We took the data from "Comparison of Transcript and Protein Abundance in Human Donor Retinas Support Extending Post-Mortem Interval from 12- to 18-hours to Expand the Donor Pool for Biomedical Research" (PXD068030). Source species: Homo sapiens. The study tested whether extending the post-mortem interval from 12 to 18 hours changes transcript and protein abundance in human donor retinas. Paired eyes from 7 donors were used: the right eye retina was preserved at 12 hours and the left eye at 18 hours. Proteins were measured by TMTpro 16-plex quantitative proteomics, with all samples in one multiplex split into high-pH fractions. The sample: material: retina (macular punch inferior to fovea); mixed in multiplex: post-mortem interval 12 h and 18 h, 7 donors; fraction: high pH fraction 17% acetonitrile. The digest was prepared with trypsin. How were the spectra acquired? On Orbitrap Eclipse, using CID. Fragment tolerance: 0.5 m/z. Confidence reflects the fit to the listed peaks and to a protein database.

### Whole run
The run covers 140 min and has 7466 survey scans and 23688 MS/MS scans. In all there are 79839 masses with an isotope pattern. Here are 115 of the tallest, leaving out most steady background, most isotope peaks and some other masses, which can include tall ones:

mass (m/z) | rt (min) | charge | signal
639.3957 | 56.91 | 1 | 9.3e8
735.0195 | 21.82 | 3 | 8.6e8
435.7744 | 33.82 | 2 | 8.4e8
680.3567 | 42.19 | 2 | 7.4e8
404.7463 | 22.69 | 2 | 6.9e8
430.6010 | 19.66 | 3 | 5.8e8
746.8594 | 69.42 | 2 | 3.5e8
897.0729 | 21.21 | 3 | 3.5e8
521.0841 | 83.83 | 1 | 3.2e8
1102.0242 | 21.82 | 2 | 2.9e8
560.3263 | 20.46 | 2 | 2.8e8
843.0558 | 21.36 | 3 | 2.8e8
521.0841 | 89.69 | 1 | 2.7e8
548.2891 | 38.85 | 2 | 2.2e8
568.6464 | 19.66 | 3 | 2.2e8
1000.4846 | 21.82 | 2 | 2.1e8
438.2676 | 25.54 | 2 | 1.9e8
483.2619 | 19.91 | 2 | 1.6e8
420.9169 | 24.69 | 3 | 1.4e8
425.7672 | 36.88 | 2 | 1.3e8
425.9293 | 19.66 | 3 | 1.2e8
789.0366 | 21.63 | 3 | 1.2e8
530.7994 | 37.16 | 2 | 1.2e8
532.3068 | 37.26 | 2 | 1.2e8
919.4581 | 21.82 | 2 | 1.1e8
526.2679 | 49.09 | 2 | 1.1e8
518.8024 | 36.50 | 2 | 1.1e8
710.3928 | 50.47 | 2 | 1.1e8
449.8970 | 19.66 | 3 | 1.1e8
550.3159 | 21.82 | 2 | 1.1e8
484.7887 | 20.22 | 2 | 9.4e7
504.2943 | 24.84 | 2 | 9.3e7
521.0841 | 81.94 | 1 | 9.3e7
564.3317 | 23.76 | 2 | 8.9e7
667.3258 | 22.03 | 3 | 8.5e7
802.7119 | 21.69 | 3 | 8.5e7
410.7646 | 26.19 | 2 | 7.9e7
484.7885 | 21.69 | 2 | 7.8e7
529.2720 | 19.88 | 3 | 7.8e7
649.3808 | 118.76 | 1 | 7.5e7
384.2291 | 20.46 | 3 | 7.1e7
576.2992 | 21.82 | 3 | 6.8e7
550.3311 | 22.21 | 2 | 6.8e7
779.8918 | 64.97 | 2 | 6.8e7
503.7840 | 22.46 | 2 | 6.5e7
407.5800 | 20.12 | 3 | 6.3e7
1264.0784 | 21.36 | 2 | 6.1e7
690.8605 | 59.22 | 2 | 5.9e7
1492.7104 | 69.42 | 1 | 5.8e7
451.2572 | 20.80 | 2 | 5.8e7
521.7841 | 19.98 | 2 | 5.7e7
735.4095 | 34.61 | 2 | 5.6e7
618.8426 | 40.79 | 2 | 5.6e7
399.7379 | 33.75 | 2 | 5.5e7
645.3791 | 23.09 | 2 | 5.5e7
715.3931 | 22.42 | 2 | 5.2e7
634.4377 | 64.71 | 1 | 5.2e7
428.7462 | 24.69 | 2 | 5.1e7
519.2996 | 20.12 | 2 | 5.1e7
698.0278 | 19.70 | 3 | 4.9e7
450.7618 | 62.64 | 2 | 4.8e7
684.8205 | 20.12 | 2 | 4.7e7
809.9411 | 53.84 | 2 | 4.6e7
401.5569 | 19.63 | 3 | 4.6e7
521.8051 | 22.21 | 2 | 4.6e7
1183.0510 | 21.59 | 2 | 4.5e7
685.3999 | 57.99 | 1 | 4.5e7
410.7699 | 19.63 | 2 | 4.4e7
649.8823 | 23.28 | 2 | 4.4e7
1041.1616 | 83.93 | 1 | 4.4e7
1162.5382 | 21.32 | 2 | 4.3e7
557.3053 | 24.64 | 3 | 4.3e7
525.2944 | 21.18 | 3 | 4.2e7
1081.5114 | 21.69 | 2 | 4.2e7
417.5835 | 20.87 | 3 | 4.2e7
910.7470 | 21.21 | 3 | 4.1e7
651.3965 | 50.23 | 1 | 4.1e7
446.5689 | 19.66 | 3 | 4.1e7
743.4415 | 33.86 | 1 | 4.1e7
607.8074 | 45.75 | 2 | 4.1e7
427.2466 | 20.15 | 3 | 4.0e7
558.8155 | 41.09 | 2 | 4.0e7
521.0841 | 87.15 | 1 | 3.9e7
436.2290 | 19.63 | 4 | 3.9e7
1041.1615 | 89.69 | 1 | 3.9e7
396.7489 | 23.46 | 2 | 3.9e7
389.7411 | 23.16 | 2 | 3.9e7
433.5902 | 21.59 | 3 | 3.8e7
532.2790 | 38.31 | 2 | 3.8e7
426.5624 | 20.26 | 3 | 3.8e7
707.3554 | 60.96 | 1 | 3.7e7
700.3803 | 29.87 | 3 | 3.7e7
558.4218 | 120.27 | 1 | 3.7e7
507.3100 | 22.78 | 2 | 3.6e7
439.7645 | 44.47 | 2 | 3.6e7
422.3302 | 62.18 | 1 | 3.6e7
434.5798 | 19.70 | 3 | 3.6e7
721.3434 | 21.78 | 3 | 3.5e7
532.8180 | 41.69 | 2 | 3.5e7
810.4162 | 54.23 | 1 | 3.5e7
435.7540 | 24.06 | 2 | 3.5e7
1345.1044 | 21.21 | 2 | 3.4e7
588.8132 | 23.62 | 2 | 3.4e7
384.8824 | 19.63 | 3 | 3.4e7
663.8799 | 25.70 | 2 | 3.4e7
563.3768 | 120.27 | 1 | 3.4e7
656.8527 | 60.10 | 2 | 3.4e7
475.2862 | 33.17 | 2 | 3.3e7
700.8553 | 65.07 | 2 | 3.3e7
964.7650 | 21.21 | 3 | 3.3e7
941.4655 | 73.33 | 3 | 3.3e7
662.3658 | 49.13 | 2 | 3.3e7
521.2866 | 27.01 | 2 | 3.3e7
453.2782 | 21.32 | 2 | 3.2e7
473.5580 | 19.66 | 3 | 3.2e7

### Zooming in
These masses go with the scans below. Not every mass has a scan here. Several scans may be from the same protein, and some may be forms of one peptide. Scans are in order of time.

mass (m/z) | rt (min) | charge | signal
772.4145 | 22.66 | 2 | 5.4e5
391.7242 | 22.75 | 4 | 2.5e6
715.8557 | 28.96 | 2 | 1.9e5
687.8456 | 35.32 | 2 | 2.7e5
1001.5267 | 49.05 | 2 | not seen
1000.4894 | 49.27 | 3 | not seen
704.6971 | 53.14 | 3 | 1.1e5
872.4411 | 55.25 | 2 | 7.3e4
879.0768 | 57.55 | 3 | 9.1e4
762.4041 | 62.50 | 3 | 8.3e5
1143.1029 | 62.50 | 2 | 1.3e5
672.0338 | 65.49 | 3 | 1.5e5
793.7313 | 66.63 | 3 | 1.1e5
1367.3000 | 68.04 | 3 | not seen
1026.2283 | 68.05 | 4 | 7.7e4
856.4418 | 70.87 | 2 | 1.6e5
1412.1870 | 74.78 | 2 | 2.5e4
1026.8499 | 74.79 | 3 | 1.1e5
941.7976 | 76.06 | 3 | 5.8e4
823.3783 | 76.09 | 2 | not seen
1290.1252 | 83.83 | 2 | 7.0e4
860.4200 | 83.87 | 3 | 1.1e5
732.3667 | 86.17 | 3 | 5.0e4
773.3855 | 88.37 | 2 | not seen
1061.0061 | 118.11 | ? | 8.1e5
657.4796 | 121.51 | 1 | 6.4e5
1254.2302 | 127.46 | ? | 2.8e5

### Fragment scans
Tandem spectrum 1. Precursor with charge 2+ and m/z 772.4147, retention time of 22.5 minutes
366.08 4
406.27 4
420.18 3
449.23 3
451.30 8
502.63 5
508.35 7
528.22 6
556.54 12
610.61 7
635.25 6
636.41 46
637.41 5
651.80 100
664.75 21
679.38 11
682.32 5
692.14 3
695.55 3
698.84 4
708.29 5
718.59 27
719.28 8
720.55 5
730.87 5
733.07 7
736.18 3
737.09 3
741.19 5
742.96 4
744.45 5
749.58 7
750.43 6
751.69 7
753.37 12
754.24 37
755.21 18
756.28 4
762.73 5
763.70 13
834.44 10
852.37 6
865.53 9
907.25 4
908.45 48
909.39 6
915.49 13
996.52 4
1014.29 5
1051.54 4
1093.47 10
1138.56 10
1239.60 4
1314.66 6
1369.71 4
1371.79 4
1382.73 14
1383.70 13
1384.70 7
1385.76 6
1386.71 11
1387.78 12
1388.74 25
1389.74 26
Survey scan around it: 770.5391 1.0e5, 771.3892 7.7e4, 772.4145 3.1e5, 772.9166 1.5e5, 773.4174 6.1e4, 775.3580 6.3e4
Putative peptide: [+304.2071]-TSGENDGQK[+304.2071]
Estimated confidence: confident
Assignments:
b1	406.27
y1	451.30
y3	636.41
y3 M+1	637.41
b4	679.38
p-H2O(2+)	763.70
y5	865.53
b6	908.45
b6 M+1	909.39
y7	1051.54
b8	1093.47
y8	1138.56

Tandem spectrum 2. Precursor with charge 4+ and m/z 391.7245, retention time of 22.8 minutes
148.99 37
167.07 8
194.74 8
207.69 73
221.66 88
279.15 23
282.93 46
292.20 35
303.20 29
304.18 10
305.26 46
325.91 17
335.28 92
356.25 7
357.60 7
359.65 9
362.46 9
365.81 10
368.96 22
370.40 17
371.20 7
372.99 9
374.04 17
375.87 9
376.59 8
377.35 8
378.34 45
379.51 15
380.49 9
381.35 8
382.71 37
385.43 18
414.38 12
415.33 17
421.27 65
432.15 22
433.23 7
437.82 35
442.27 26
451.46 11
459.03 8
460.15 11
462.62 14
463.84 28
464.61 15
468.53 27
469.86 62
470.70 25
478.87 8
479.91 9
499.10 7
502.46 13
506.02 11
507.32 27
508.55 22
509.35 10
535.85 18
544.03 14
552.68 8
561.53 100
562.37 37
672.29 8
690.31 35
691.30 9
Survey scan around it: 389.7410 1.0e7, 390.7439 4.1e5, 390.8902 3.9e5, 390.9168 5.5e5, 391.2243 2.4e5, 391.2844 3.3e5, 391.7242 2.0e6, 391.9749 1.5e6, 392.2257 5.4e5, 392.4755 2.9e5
Putative peptide: [+304.2071]-HK[+304.2071]EEEQR
Estimated confidence: fairly confident
Assignments:
b1(2+)	221.66
y2	303.20
b4(3+)	378.34
b5(3+)	421.27
y3	432.15
y3 M+1	433.23
b2(2+)	437.82
b1	442.27
b3(2+)	502.46
y5-H2O	672.29
y5	690.31
y5 M+1	691.30

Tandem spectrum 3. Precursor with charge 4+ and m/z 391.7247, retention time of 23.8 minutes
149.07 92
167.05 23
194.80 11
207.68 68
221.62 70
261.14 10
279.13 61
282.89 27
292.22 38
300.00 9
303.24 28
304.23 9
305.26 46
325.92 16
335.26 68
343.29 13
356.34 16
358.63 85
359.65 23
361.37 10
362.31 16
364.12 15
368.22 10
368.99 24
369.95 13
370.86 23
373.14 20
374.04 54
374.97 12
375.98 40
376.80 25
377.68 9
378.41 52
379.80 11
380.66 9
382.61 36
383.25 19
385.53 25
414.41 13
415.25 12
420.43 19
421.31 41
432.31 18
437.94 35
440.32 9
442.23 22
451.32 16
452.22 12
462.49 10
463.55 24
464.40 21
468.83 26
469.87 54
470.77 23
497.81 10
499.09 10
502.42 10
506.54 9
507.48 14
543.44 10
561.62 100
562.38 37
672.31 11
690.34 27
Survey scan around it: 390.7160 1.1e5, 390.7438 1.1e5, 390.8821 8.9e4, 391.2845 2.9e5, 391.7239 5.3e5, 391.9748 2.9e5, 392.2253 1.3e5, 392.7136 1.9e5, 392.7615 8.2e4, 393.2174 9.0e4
The same precursor as scan 2. The peaks in common include scan 2's b1, b1(2+), b2(2+), b3(2+), b4(3+), y2, y3 and y5.
Putative peptide: [+304.2071]-HK[+304.2071]EEEQR
Estimated confidence: fairly confident
Assignments:
b1(2+)	221.62
y2	303.24
b4(3+)	378.41
a1 or y3-H2O	414.41
y3	432.31
b2(2+)	437.94
b1	442.23
b3(2+)	502.42
y5	690.34

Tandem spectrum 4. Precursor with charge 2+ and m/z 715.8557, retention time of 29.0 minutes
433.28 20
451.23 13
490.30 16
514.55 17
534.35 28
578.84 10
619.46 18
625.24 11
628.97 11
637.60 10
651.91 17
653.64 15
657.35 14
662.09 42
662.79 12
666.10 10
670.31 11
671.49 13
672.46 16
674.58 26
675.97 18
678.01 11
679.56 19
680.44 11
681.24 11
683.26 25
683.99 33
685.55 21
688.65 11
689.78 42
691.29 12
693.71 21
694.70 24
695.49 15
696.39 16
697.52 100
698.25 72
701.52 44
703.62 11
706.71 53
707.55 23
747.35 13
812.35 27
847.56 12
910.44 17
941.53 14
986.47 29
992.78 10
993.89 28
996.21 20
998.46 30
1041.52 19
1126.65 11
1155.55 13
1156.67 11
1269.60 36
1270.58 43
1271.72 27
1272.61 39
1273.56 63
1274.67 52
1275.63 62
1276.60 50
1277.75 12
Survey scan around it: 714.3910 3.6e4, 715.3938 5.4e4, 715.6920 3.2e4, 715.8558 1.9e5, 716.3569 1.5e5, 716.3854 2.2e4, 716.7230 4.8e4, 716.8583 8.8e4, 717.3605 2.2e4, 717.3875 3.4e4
Putative peptide: [+304.2071]-QGEQYMNTR
Estimated confidence: fairly confident
Assignments:
b1	433.28
b2	490.30
b3	619.46
y5	683.99
p-H2O(2+)	706.71
b4	747.35
y6	812.35
b5	910.44
y7	941.53
y8	998.46
b6	1041.52
b7	1155.55
b7 M+1	1156.67

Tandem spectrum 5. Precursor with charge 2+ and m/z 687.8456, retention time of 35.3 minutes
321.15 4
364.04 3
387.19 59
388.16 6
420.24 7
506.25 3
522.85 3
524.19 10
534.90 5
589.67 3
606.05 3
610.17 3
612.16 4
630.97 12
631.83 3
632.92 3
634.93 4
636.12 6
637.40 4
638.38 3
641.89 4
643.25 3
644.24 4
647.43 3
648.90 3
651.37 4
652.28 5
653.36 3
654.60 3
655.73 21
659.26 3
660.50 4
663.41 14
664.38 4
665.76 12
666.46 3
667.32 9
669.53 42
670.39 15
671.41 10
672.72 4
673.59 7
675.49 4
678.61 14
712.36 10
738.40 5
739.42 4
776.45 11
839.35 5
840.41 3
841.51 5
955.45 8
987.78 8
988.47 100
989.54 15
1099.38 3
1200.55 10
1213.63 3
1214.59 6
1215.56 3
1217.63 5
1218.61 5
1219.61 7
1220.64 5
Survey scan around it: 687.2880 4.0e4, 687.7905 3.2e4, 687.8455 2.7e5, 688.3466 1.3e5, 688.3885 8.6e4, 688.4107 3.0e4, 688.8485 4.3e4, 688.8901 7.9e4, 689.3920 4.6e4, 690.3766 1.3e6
Putative peptide: [+304.2071]-DGGELPDPDR
Estimated confidence: confident
Assignments:
y3	387.19
y3 M+1	388.16
b1	420.24
a3	506.25
b4	663.41
b4 M+1	664.38
p-H2O(2+)	678.61
y6	712.36
b5	776.45
y7	841.51
y9	955.45
b7	988.47
b7 M+1	989.54
b9	1200.55

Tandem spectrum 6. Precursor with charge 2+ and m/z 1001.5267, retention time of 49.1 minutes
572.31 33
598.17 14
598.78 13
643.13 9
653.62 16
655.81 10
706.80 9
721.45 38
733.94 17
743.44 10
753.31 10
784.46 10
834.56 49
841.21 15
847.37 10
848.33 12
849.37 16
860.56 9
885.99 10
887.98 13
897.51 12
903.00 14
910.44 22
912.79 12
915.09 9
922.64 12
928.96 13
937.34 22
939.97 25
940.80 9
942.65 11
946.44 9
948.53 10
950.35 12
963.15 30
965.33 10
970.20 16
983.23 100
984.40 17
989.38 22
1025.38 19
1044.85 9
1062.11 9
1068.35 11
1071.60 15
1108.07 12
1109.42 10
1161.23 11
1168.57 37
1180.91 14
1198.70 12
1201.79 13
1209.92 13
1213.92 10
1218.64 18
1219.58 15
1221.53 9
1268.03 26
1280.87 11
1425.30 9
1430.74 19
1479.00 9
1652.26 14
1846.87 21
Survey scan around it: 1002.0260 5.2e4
Putative peptide: [+304.2071]-VSTEIPASEPDGPSVGR
Estimated confidence: leaning
Assignments:
y6	572.31
b4	721.45
y8	784.46
b5	834.56
y11 or b8-H2O	1071.60
y12	1168.57
b9	1218.64
b9 M+1	1219.58
b11	1430.74

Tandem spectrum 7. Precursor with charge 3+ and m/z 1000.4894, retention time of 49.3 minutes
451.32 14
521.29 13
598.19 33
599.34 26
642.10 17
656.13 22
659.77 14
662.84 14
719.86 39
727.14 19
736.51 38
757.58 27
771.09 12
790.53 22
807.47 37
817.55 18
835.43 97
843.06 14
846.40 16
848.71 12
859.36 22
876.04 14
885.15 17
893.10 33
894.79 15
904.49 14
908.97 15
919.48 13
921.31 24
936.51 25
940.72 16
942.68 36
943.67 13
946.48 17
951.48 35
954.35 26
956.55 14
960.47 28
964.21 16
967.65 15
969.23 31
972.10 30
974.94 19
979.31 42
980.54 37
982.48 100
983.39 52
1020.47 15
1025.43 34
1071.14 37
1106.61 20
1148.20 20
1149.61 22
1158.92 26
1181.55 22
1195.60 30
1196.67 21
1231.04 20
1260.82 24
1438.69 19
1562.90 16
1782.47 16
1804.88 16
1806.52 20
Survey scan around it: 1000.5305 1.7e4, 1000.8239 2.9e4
Putative peptide: [+304.2071]-ESPLQTPTEDGSEEPGSETSDAK[+304.2071]
Estimated confidence: confident
Assignments:
y1	451.32
b2	521.29
y9(2+)	598.19
y10(2+)	662.84
y11(2+)	727.14
y12(2+)	771.09
y13-H2O(2+)	790.53
y5-H2O	807.47
b5	859.36
y15(2+)	921.31
y6-H2O	936.51
b15(2+)	951.48
y6	954.35
b6	960.47
y16(2+)	972.10
y17(2+)	1020.47
y18(2+)	1071.14
y9	1195.60
y9 M+1	1196.67
b14	1804.88

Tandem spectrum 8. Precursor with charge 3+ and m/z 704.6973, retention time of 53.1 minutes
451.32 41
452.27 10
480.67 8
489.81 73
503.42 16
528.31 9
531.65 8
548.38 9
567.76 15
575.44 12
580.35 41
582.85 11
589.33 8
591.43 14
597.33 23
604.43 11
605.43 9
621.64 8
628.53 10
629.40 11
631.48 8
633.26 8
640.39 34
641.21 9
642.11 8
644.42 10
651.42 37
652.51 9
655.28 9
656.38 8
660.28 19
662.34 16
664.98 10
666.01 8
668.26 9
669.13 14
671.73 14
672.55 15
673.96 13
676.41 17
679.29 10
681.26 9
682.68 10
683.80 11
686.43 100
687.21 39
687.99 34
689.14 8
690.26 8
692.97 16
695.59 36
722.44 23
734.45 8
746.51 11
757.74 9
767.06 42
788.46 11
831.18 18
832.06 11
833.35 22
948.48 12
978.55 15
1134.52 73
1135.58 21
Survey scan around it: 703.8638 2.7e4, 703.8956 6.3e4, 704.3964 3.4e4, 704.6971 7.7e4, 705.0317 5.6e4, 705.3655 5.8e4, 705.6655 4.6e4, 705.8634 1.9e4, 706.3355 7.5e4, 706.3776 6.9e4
Putative peptide: [+304.2071]-QDWVDGEPTEAEK[+304.2071]
Estimated confidence: confident
Assignments:
y1	451.32
y1 M+1	452.27
y6(2+)	489.81
b6(2+)	503.42
b2	548.38
b7(2+)	567.76
y2	580.35
y8(2+)	582.85
y9-H2O(2+)	631.48
y3-H2O	633.26
y9(2+)	640.39
y3	651.42
y3 M+1	652.51
b10-H2O(2+)	722.44
b3	734.45
b11(2+)	767.06
b4	833.35
b5	948.48
y6	978.55
b7	1134.52
b7 M+1	1135.58

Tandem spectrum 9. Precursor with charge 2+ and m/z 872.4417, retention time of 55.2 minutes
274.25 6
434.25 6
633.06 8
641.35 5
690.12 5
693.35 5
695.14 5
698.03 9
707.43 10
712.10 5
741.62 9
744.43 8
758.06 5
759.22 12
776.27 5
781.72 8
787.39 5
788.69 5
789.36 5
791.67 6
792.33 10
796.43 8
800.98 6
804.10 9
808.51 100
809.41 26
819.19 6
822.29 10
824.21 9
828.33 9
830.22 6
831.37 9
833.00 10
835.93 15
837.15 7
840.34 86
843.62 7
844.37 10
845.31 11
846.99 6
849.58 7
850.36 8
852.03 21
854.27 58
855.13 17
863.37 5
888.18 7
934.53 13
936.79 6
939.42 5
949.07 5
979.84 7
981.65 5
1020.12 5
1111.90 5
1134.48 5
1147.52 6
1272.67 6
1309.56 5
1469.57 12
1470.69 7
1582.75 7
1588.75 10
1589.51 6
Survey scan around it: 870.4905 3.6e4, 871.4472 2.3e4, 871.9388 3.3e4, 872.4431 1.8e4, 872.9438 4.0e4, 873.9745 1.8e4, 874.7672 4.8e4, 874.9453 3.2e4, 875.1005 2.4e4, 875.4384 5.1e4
Putative peptide: no peptide assigned

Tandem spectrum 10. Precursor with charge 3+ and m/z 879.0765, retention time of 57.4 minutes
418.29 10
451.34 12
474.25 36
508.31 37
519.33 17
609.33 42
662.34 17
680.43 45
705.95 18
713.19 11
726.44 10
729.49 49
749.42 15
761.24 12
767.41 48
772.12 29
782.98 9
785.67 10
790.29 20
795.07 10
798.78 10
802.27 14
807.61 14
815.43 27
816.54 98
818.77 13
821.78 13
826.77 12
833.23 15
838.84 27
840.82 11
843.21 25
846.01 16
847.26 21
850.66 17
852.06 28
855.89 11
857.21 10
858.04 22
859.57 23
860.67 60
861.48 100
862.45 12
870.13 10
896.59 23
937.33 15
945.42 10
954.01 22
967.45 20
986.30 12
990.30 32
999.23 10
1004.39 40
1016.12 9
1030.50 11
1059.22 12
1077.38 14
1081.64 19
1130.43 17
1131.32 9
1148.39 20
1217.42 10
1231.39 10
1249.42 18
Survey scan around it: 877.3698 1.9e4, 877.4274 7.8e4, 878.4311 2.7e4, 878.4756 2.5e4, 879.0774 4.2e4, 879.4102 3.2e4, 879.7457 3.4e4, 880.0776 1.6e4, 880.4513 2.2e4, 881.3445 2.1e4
Putative peptide: [+304.2071]-LTPLPEDNSM[+15.9949]NVDQDGDPSDR
Estimated confidence: confident
Assignments:
b1	418.29
y4	474.25
b2	519.33
y11(2+)	609.33
y13(2+)	726.44
b4	729.49
y7	761.24
b12-H2O(2+)	807.61
b12(2+)	816.54
y15(2+)	840.82
y17(2+)	954.01
y9	1004.39
y19(2+)	1059.22
b17(2+)	1081.64
y11	1217.42
b20(2+)	1231.39

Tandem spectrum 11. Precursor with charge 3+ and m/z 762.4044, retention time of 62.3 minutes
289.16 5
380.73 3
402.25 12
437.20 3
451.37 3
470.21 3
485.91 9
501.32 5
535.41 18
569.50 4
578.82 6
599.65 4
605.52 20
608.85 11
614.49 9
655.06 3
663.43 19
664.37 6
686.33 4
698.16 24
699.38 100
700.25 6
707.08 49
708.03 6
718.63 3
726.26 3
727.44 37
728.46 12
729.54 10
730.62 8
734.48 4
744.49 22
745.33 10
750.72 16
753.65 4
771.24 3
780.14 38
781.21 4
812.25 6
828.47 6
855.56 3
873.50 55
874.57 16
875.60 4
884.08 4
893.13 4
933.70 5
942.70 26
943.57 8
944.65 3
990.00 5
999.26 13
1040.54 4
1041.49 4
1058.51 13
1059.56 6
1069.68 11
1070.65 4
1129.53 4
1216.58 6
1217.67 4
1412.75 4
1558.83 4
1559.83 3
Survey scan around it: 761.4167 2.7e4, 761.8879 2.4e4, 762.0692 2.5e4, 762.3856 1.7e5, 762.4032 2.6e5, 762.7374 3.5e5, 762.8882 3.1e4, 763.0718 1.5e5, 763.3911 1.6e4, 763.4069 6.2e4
Putative peptide: [+304.2071]-AESAPLPVSADDTPEVLNR
Estimated confidence: confident
Assignments:
y2	289.16
y3	402.25
b7(2+)	485.91
y4	501.32
b8(2+)	535.41
b9(2+)	578.82
b10-H2O(2+)	605.52
y11(2+)	608.85
b10(2+)	614.49
b4	663.43
b4 M+1	664.37
y13-H2O(2+)	698.16
y13(2+)	707.08
y6	727.44
y6 M+1	728.46
b13(2+)	780.14
b6-H2O	855.56
b6	873.50
b6 M+1	874.57
b15-H2O(2+)	884.08
b15(2+)	893.13
b16-H2O(2+)	933.70
b16(2+)	942.70
b17-H2O(2+)	990.00
b17(2+)	999.26
y9-H2O	1040.54
y9	1058.51
y9 M+1	1059.56
b8	1069.68
b8 M+1	1070.65
y10	1129.53
y11	1216.58
y11 M+1	1217.67
y13	1412.75
b13	1558.83
b13 M+1	1559.83

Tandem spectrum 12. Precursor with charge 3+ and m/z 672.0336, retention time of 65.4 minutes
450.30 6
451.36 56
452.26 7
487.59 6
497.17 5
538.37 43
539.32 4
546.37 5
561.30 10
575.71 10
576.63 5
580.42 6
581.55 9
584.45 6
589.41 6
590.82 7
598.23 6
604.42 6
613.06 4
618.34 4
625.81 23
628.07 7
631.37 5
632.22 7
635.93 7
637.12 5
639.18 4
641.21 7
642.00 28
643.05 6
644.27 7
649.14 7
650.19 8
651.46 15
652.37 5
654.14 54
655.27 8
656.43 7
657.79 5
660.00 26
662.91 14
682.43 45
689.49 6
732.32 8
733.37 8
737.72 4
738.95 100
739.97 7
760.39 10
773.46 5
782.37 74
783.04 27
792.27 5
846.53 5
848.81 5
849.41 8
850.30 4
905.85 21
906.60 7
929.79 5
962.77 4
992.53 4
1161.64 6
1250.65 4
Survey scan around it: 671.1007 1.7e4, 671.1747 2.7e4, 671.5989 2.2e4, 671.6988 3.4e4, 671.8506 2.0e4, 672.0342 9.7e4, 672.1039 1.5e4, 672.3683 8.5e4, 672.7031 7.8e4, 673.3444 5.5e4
Putative peptide: [+304.2071]-EEEQTAEEILSK[+304.2071]
Estimated confidence: confident
Assignments:
y1	451.36
y1 M+1	452.26
y2	538.37
y2 M+1	539.32
b7(2+)	561.30
b8(2+)	625.81
y3	651.46
y3 M+1	652.37
b9(2+)	682.43
b10(2+)	738.95
b11(2+)	782.37
b6	992.53
b8	1250.65

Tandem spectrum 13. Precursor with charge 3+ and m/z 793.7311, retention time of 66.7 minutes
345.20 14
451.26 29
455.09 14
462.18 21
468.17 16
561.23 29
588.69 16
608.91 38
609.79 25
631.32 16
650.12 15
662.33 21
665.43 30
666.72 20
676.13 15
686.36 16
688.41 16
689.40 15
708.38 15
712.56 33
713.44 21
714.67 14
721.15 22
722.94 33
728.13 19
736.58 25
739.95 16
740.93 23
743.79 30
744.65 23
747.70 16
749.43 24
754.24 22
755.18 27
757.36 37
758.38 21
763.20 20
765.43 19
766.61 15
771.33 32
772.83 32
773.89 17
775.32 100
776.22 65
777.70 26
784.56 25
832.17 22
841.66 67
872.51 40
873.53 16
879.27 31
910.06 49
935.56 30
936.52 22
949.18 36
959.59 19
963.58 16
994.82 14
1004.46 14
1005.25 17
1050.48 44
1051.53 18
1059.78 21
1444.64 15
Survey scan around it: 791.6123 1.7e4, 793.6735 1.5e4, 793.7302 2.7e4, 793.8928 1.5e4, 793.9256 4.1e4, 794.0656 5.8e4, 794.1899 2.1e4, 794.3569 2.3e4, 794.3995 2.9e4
Putative peptide: [+304.2071]-PDNLQGGDDLDPNYVLSSR
Estimated confidence: fairly confident
Assignments:
y4	462.18
y5	561.23
b9(2+)	608.91
b3	631.32
b10(2+)	665.43
b11(2+)	722.94
y14(2+)	754.24
b12(2+)	771.33
b5	872.51
b5 M+1	873.53
b14(2+)	910.06
y8	935.56
y8 M+1	936.52
b15(2+)	959.59
y9	1050.48
y9 M+1	1051.53
b17(2+)	1059.78
b11	1444.64

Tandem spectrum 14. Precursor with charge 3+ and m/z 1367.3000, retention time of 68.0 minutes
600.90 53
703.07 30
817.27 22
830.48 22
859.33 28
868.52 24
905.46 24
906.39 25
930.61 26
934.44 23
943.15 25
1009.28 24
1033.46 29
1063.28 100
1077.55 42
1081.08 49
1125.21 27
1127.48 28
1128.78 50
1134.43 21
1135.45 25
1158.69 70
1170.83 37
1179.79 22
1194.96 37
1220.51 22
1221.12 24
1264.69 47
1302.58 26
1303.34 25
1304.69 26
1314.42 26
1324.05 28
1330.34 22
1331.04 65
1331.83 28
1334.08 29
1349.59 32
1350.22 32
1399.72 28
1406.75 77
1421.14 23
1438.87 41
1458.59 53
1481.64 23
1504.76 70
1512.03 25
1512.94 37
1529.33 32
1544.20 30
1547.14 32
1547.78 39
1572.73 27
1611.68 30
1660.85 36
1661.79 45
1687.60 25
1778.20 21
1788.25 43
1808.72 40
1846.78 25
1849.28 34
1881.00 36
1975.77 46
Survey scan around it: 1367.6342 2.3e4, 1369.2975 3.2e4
Putative peptide: [+304.2071]-VGDSVDAEGPAGDSVDAEGPLGDNIQAEGPAGDSVDAEGR
Estimated confidence: fairly confident
Assignments:
y8-H2O	830.48
b6-H2O	859.33
y9	905.46
b7-H2O	930.61
y22(2+)	1063.28
b8	1077.55
y23(2+)	1127.48
b9	1134.43
y25(2+)	1220.51
b11	1302.58
y27-H2O(2+)	1304.69
y29(2+)	1399.72
b27(2+)	1421.14
y15	1458.59
y32(2+)	1512.03
b15	1660.85
b15 M+1	1661.79
b17	1846.78
y39(2+)	1849.28
b18	1975.77

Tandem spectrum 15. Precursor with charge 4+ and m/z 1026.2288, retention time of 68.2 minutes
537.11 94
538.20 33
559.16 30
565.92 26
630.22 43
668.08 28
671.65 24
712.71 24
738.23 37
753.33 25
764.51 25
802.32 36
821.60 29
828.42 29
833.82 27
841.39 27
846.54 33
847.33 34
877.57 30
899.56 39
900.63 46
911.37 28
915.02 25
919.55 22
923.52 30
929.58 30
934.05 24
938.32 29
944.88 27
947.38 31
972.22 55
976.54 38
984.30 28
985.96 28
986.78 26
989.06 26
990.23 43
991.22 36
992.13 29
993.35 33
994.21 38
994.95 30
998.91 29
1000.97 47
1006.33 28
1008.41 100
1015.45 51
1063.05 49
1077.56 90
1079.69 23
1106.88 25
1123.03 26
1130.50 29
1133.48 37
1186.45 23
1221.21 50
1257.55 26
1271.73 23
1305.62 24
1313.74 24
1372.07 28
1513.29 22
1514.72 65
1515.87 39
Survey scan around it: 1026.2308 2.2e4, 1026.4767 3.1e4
Putative peptide: [+304.2071]-VGDSVDAEGPAGDSVDAEGPLGDNIQAEGPAGDSVDAEGR via the M+2 peak
Estimated confidence: fairly confident
Assignments:
y12(2+)	565.92
b6	877.57
y19(2+)	929.58
y10	976.54
y20(2+)	985.96
y22(2+)	1063.05
b8	1077.56
y12	1130.50
y27(2+)	1313.74

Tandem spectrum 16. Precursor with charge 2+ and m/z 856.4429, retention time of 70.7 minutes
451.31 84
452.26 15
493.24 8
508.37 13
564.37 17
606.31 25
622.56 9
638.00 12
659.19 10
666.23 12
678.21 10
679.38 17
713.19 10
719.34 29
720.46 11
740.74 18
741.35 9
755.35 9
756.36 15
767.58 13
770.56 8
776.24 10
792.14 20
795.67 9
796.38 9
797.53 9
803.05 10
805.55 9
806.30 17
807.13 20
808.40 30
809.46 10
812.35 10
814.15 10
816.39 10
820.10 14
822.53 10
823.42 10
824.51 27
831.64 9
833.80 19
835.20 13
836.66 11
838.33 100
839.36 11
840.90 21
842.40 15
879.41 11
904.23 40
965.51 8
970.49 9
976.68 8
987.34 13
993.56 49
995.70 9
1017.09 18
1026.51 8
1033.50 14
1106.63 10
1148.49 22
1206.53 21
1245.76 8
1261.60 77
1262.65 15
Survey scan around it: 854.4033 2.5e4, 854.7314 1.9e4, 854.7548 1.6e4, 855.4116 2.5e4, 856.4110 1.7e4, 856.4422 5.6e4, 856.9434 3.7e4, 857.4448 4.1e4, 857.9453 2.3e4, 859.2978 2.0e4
Putative peptide: [+42.0106]-SM[+15.9949]TDLLNAEDIK[+304.2071]
Estimated confidence: confident
Assignments:
y1	451.31
y1 M+1	452.26
b4	493.24
y2	564.37
b5	606.31
y3	679.38
b6	719.34
b6 M+1	720.46
y11(2+)	792.14
y4	808.40
y4 M+1	809.46
b7-NH3	816.39
y5	879.41
b8	904.23
y6	993.56
b9	1033.50
y7	1106.63
b10	1148.49
b11	1261.60
b11 M+1	1262.65

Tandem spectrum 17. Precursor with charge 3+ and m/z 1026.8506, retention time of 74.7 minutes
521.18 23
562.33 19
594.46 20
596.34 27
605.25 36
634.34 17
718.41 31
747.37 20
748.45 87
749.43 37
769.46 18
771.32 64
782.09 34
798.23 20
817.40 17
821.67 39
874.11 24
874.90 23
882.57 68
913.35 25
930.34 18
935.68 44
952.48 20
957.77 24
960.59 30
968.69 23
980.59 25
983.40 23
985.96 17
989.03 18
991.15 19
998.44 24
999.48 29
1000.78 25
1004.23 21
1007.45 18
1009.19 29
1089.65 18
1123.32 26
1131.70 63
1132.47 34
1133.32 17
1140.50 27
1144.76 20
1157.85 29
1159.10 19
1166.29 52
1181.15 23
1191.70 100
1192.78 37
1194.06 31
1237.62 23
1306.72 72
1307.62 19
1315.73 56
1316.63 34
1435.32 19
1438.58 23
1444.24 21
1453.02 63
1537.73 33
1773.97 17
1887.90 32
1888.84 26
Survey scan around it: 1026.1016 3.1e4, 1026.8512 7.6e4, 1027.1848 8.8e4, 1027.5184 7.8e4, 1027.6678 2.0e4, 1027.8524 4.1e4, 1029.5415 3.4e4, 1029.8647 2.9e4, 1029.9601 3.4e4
Putative peptide: [+304.2071]-TDLNPDNLQGGDDLDPNYVLSSR[+0.9840]VR
Estimated confidence: fairly confident
Assignments:
b2	521.18
b8(2+)	594.46
y10(2+)	596.34
y5	605.25
b3	634.34
y6	718.41
b4	748.45
b4 M+1	749.43
b13-H2O(2+)	821.67
y16(2+)	882.57
b15-H2O(2+)	935.68
b6	960.59
y8	980.59
b18(2+)	1131.70
y21(2+)	1166.29
b19(2+)	1181.15
y10	1191.70
y10 M+1	1192.78
b20(2+)	1237.62
y11	1306.72
y11 M+1	1307.62
b9	1315.73
b9 M+1	1316.63
b24(2+)	1453.02
b15	1887.90
b15 M+1	1888.84

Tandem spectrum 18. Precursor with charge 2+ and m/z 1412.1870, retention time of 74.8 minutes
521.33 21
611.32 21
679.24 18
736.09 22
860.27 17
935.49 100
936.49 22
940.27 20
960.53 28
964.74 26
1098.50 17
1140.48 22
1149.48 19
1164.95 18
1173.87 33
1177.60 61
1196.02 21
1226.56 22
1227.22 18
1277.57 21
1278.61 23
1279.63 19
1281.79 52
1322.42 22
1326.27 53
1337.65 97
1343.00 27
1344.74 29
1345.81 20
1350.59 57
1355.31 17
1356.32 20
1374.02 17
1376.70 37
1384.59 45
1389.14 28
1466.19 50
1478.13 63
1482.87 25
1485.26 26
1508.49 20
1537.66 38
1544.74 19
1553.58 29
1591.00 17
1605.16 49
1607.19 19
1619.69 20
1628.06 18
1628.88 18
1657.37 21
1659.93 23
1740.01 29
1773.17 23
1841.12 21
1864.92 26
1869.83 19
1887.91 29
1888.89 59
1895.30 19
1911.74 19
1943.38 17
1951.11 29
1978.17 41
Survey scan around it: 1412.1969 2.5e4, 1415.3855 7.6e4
Relative to scan 17, this peptide measures about 255.17 Da lighter. Recurring here: that scan's b2, b6 and b15.
Putative peptide: [+304.2071]-TDLNPDNLQGGDDLDPN[+0.9840]YVLSSR
Estimated confidence: tentative
Assignments:
b2	521.33
b6	960.53
a10	1344.74
y14	1508.49
b12	1544.74
y15-NH3	1619.69
b13	1659.93
b15-H2O	1869.83
b15	1887.91

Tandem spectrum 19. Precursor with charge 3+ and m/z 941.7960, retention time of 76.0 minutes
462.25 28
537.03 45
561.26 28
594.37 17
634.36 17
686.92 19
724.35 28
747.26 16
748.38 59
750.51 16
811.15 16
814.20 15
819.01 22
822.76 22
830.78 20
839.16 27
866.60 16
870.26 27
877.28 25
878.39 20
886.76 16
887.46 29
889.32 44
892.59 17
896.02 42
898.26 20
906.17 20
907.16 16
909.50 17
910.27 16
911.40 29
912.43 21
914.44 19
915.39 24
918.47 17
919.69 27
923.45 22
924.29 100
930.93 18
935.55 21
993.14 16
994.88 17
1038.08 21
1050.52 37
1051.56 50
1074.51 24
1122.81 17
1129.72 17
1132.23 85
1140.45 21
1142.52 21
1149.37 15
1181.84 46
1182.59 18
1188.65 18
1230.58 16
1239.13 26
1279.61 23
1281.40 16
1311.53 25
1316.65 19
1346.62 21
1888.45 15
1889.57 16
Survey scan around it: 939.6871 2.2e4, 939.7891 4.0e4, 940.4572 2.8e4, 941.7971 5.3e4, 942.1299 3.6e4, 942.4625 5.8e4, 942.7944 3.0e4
Compared with scan 17, this peptide measures about 255.16 Da lighter. Recurring here: scan 17's b3 and b4. Shifted by that mass: scan 17's y11 to 1051.56 (y9 here).
Putative peptide: [+304.2071]-TDLNPDNLQGGDDLDPN[+0.9840]YVLSSR
Estimated confidence: tentative
Runners-up: [+304.2071]-TDLNPDNLQ[+0.9840]GGDDLDPNYVLSSR [doubtful]; [+304.2071]-TDLNPDN[+0.9840]LQGGDDLDPNYVLSSR [doubtful]
Assignments, assuming the first:
y4	462.25
y5	561.26
b3	634.36
y6	724.35
b4	748.38
y15(2+)	819.01
b14(2+)	886.76
y8-H2O	918.47
y17-H2O(2+)	923.45
b15-H2O(2+)	935.55
b16(2+)	993.14
b17(2+)	1050.52
y9	1051.56
b7	1074.51
b18(2+)	1132.23
b19(2+)	1181.84
y11	1279.61

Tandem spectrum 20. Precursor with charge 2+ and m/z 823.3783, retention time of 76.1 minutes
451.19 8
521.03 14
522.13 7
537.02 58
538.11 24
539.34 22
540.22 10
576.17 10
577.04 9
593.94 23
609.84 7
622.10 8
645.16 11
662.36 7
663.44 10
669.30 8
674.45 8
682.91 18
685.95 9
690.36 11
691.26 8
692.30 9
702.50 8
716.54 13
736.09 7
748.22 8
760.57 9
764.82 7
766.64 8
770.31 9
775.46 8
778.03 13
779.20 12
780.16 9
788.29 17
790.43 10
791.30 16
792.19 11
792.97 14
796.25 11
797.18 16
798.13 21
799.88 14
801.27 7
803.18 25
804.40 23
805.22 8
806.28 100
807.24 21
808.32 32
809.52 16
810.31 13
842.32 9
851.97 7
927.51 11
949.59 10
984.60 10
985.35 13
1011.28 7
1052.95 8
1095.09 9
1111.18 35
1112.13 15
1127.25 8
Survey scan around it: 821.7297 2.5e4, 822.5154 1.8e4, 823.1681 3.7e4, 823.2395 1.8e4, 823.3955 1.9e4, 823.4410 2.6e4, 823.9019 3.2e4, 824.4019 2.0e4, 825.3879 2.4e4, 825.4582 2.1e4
Putative peptide: unassigned

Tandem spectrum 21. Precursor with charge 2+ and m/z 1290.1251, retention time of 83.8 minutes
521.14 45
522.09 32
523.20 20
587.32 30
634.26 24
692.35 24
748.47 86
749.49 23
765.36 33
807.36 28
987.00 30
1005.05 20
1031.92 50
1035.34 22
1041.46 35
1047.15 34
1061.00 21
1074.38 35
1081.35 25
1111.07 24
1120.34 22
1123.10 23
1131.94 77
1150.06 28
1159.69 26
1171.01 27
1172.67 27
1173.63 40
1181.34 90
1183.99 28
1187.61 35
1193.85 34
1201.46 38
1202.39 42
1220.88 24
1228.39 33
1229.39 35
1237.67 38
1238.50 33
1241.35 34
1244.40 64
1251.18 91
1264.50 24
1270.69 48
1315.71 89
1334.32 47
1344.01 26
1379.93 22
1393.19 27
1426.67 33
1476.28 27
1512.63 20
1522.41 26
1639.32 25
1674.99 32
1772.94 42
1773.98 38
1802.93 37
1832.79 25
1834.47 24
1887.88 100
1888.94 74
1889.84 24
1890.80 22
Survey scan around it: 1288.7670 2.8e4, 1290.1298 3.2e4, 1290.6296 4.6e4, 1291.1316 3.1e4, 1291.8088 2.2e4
Relative to scan 17, the neutral mass is about 499.29 Da lighter. Shared peaks include scan 17's b2, b3, b4, b9 and b15. Shifted by that mass: that scan's y10 to 692.35 (y6 here), y11 to 807.36 (y7 here).
Putative peptide: [+304.2071]-TDLNPDNLQGGDDLDPNYVLS
Estimated confidence: confident
Assignments:
b2	521.14
b3	634.26
y6	692.35
b4	748.47
b4 M+1	749.49
y7	807.36
y9	1035.34
b7	1074.38
a8	1159.69
b8	1187.61
y12	1264.50
b9	1315.71
b14	1772.94
b14 M+1	1773.98
b15	1887.88
b15 M+1	1888.94

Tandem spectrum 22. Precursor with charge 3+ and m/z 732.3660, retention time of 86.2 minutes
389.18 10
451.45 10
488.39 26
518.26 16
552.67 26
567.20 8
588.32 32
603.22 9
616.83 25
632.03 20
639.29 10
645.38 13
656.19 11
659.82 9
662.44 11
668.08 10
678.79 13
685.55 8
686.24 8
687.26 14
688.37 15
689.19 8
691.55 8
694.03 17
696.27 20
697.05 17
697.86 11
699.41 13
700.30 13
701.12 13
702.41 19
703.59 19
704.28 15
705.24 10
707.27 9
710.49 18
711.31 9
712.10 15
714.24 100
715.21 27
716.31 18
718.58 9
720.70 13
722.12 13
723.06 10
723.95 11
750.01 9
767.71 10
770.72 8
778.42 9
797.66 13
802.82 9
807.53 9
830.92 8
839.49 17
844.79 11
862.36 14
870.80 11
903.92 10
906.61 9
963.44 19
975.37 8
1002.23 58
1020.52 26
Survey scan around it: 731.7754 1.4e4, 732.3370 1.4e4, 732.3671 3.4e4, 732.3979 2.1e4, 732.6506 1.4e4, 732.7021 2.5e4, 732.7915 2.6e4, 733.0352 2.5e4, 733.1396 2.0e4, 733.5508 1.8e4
Putative peptide: [+304.2071]-DLEEALEAGGC[+57.0215]DLETLR
Estimated confidence: confident
Assignments:
y3	389.18
y4	518.26
b8(2+)	588.32
b9(2+)	616.83
b3	662.44
b13(2+)	839.49
b5	862.36
b14(2+)	903.92
y7	906.61
y8	963.44
b6	975.37
b16-H2O(2+)	1002.23
y9	1020.52

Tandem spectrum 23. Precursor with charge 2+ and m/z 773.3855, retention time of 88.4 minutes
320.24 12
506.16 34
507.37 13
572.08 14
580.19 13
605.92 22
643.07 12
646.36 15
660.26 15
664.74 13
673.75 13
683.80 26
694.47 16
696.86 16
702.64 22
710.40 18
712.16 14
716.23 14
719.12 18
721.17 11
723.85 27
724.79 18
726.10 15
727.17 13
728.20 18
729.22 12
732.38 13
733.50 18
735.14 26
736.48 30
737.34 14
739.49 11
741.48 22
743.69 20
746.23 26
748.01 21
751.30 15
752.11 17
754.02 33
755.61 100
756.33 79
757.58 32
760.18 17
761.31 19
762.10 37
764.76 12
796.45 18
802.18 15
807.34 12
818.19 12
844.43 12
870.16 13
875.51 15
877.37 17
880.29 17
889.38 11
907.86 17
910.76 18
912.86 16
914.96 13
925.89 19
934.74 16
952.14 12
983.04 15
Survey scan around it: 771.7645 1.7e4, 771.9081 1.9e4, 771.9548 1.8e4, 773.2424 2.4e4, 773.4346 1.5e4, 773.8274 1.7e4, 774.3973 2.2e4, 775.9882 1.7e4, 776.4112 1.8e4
Putative peptide: unknown

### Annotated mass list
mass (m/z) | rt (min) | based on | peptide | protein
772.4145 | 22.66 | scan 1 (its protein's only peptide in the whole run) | [+304.2071]-TSGENDGQK[+304.2071] | PCP4 (rests on one peptide)
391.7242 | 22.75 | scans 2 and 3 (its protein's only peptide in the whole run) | [+304.2071]-HK[+304.2071]EEEQR | OPA3 (rests on one peptide)
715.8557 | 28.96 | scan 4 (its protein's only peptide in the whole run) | [+304.2071]-QGEQYMNTR | INPP5A (rests on one peptide)
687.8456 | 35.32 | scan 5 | [+304.2071]-DGGELPDPDR | CADM2
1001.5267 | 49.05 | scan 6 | [+304.2071]-VSTEIPASEPDGPSVGR (uncertain) | MAPT, if the peptide is right
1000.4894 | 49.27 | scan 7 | [+304.2071]-ESPLQTPTEDGSEEPGSETSDAK[+304.2071] | MAPT
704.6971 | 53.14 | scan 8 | [+304.2071]-QDWVDGEPTEAEK[+304.2071] | PRKDC
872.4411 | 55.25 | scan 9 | unlabelled | -
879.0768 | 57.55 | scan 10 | [+304.2071]-LTPLPEDNSM[+15.9949]NVDQDGDPSDR | PRKDC
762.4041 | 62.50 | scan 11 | [+304.2071]-AESAPLPVSADDTPEVLNR | CDS2
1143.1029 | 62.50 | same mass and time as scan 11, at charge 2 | [+304.2071]-AESAPLPVSADDTPEVLNR | CDS2
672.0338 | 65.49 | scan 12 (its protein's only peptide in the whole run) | [+304.2071]-EEEQTAEEILSK[+304.2071] | ADD2 (rests on one peptide)
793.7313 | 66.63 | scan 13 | [+304.2071]-PDNLQGGDDLDPNYVLSSR | CKB
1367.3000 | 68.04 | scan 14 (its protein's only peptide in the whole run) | [+304.2071]-VGDSVDAEGPAGDSVDAEGPLGDNIQAEGPAGDSVDAEGR | CLIC6 (rests on one peptide)
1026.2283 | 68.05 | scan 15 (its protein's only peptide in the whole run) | [+304.2071]-VGDSVDAEGPAGDSVDAEGPLGDNIQAEGPAGDSVDAEGR via the M+2 peak | CLIC6 (rests on one peptide)
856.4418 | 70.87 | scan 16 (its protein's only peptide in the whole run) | [+42.0106]-SM[+15.9949]TDLLNAEDIK[+304.2071] | PVALB (rests on one peptide)
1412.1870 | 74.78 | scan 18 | [+304.2071]-TDLNPDNLQGGDDLDPN[+0.9840]YVLSSR (uncertain) | CKB, if the peptide is right
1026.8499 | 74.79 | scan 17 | [+304.2071]-TDLNPDNLQGGDDLDPNYVLSSR[+0.9840]VR | CKB
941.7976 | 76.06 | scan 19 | [+304.2071]-TDLNPDNLQGGDDLDPN[+0.9840]YVLSSR (site uncertain) | CKB
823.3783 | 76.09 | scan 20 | unlabelled | -
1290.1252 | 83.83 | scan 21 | [+304.2071]-TDLNPDNLQGGDDLDPNYVLS | CKB
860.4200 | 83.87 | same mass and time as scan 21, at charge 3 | [+304.2071]-TDLNPDNLQGGDDLDPNYVLS | CKB
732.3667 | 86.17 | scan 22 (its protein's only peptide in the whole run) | [+304.2071]-DLEEALEAGGC[+57.0215]DLETLR | TBC1D23 (rests on one peptide)
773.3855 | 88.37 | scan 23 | unlabelled | -
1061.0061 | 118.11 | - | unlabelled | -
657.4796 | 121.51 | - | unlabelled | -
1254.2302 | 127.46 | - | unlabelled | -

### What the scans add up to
- Scans 8 and 10: 2 peptides of DNA-dependent protein kinase catalytic subunit (PRKDC, P78527). These scans cover residues 2979-2991 and 3197-3217 of its 4128 residues.
- Scans 13, 17, 19 and 21: 4 peptides of Creatine kinase B-type (CKB, P12277). These scans cover residues 108-132 of its 381 residues. Scan 18 may belong here too.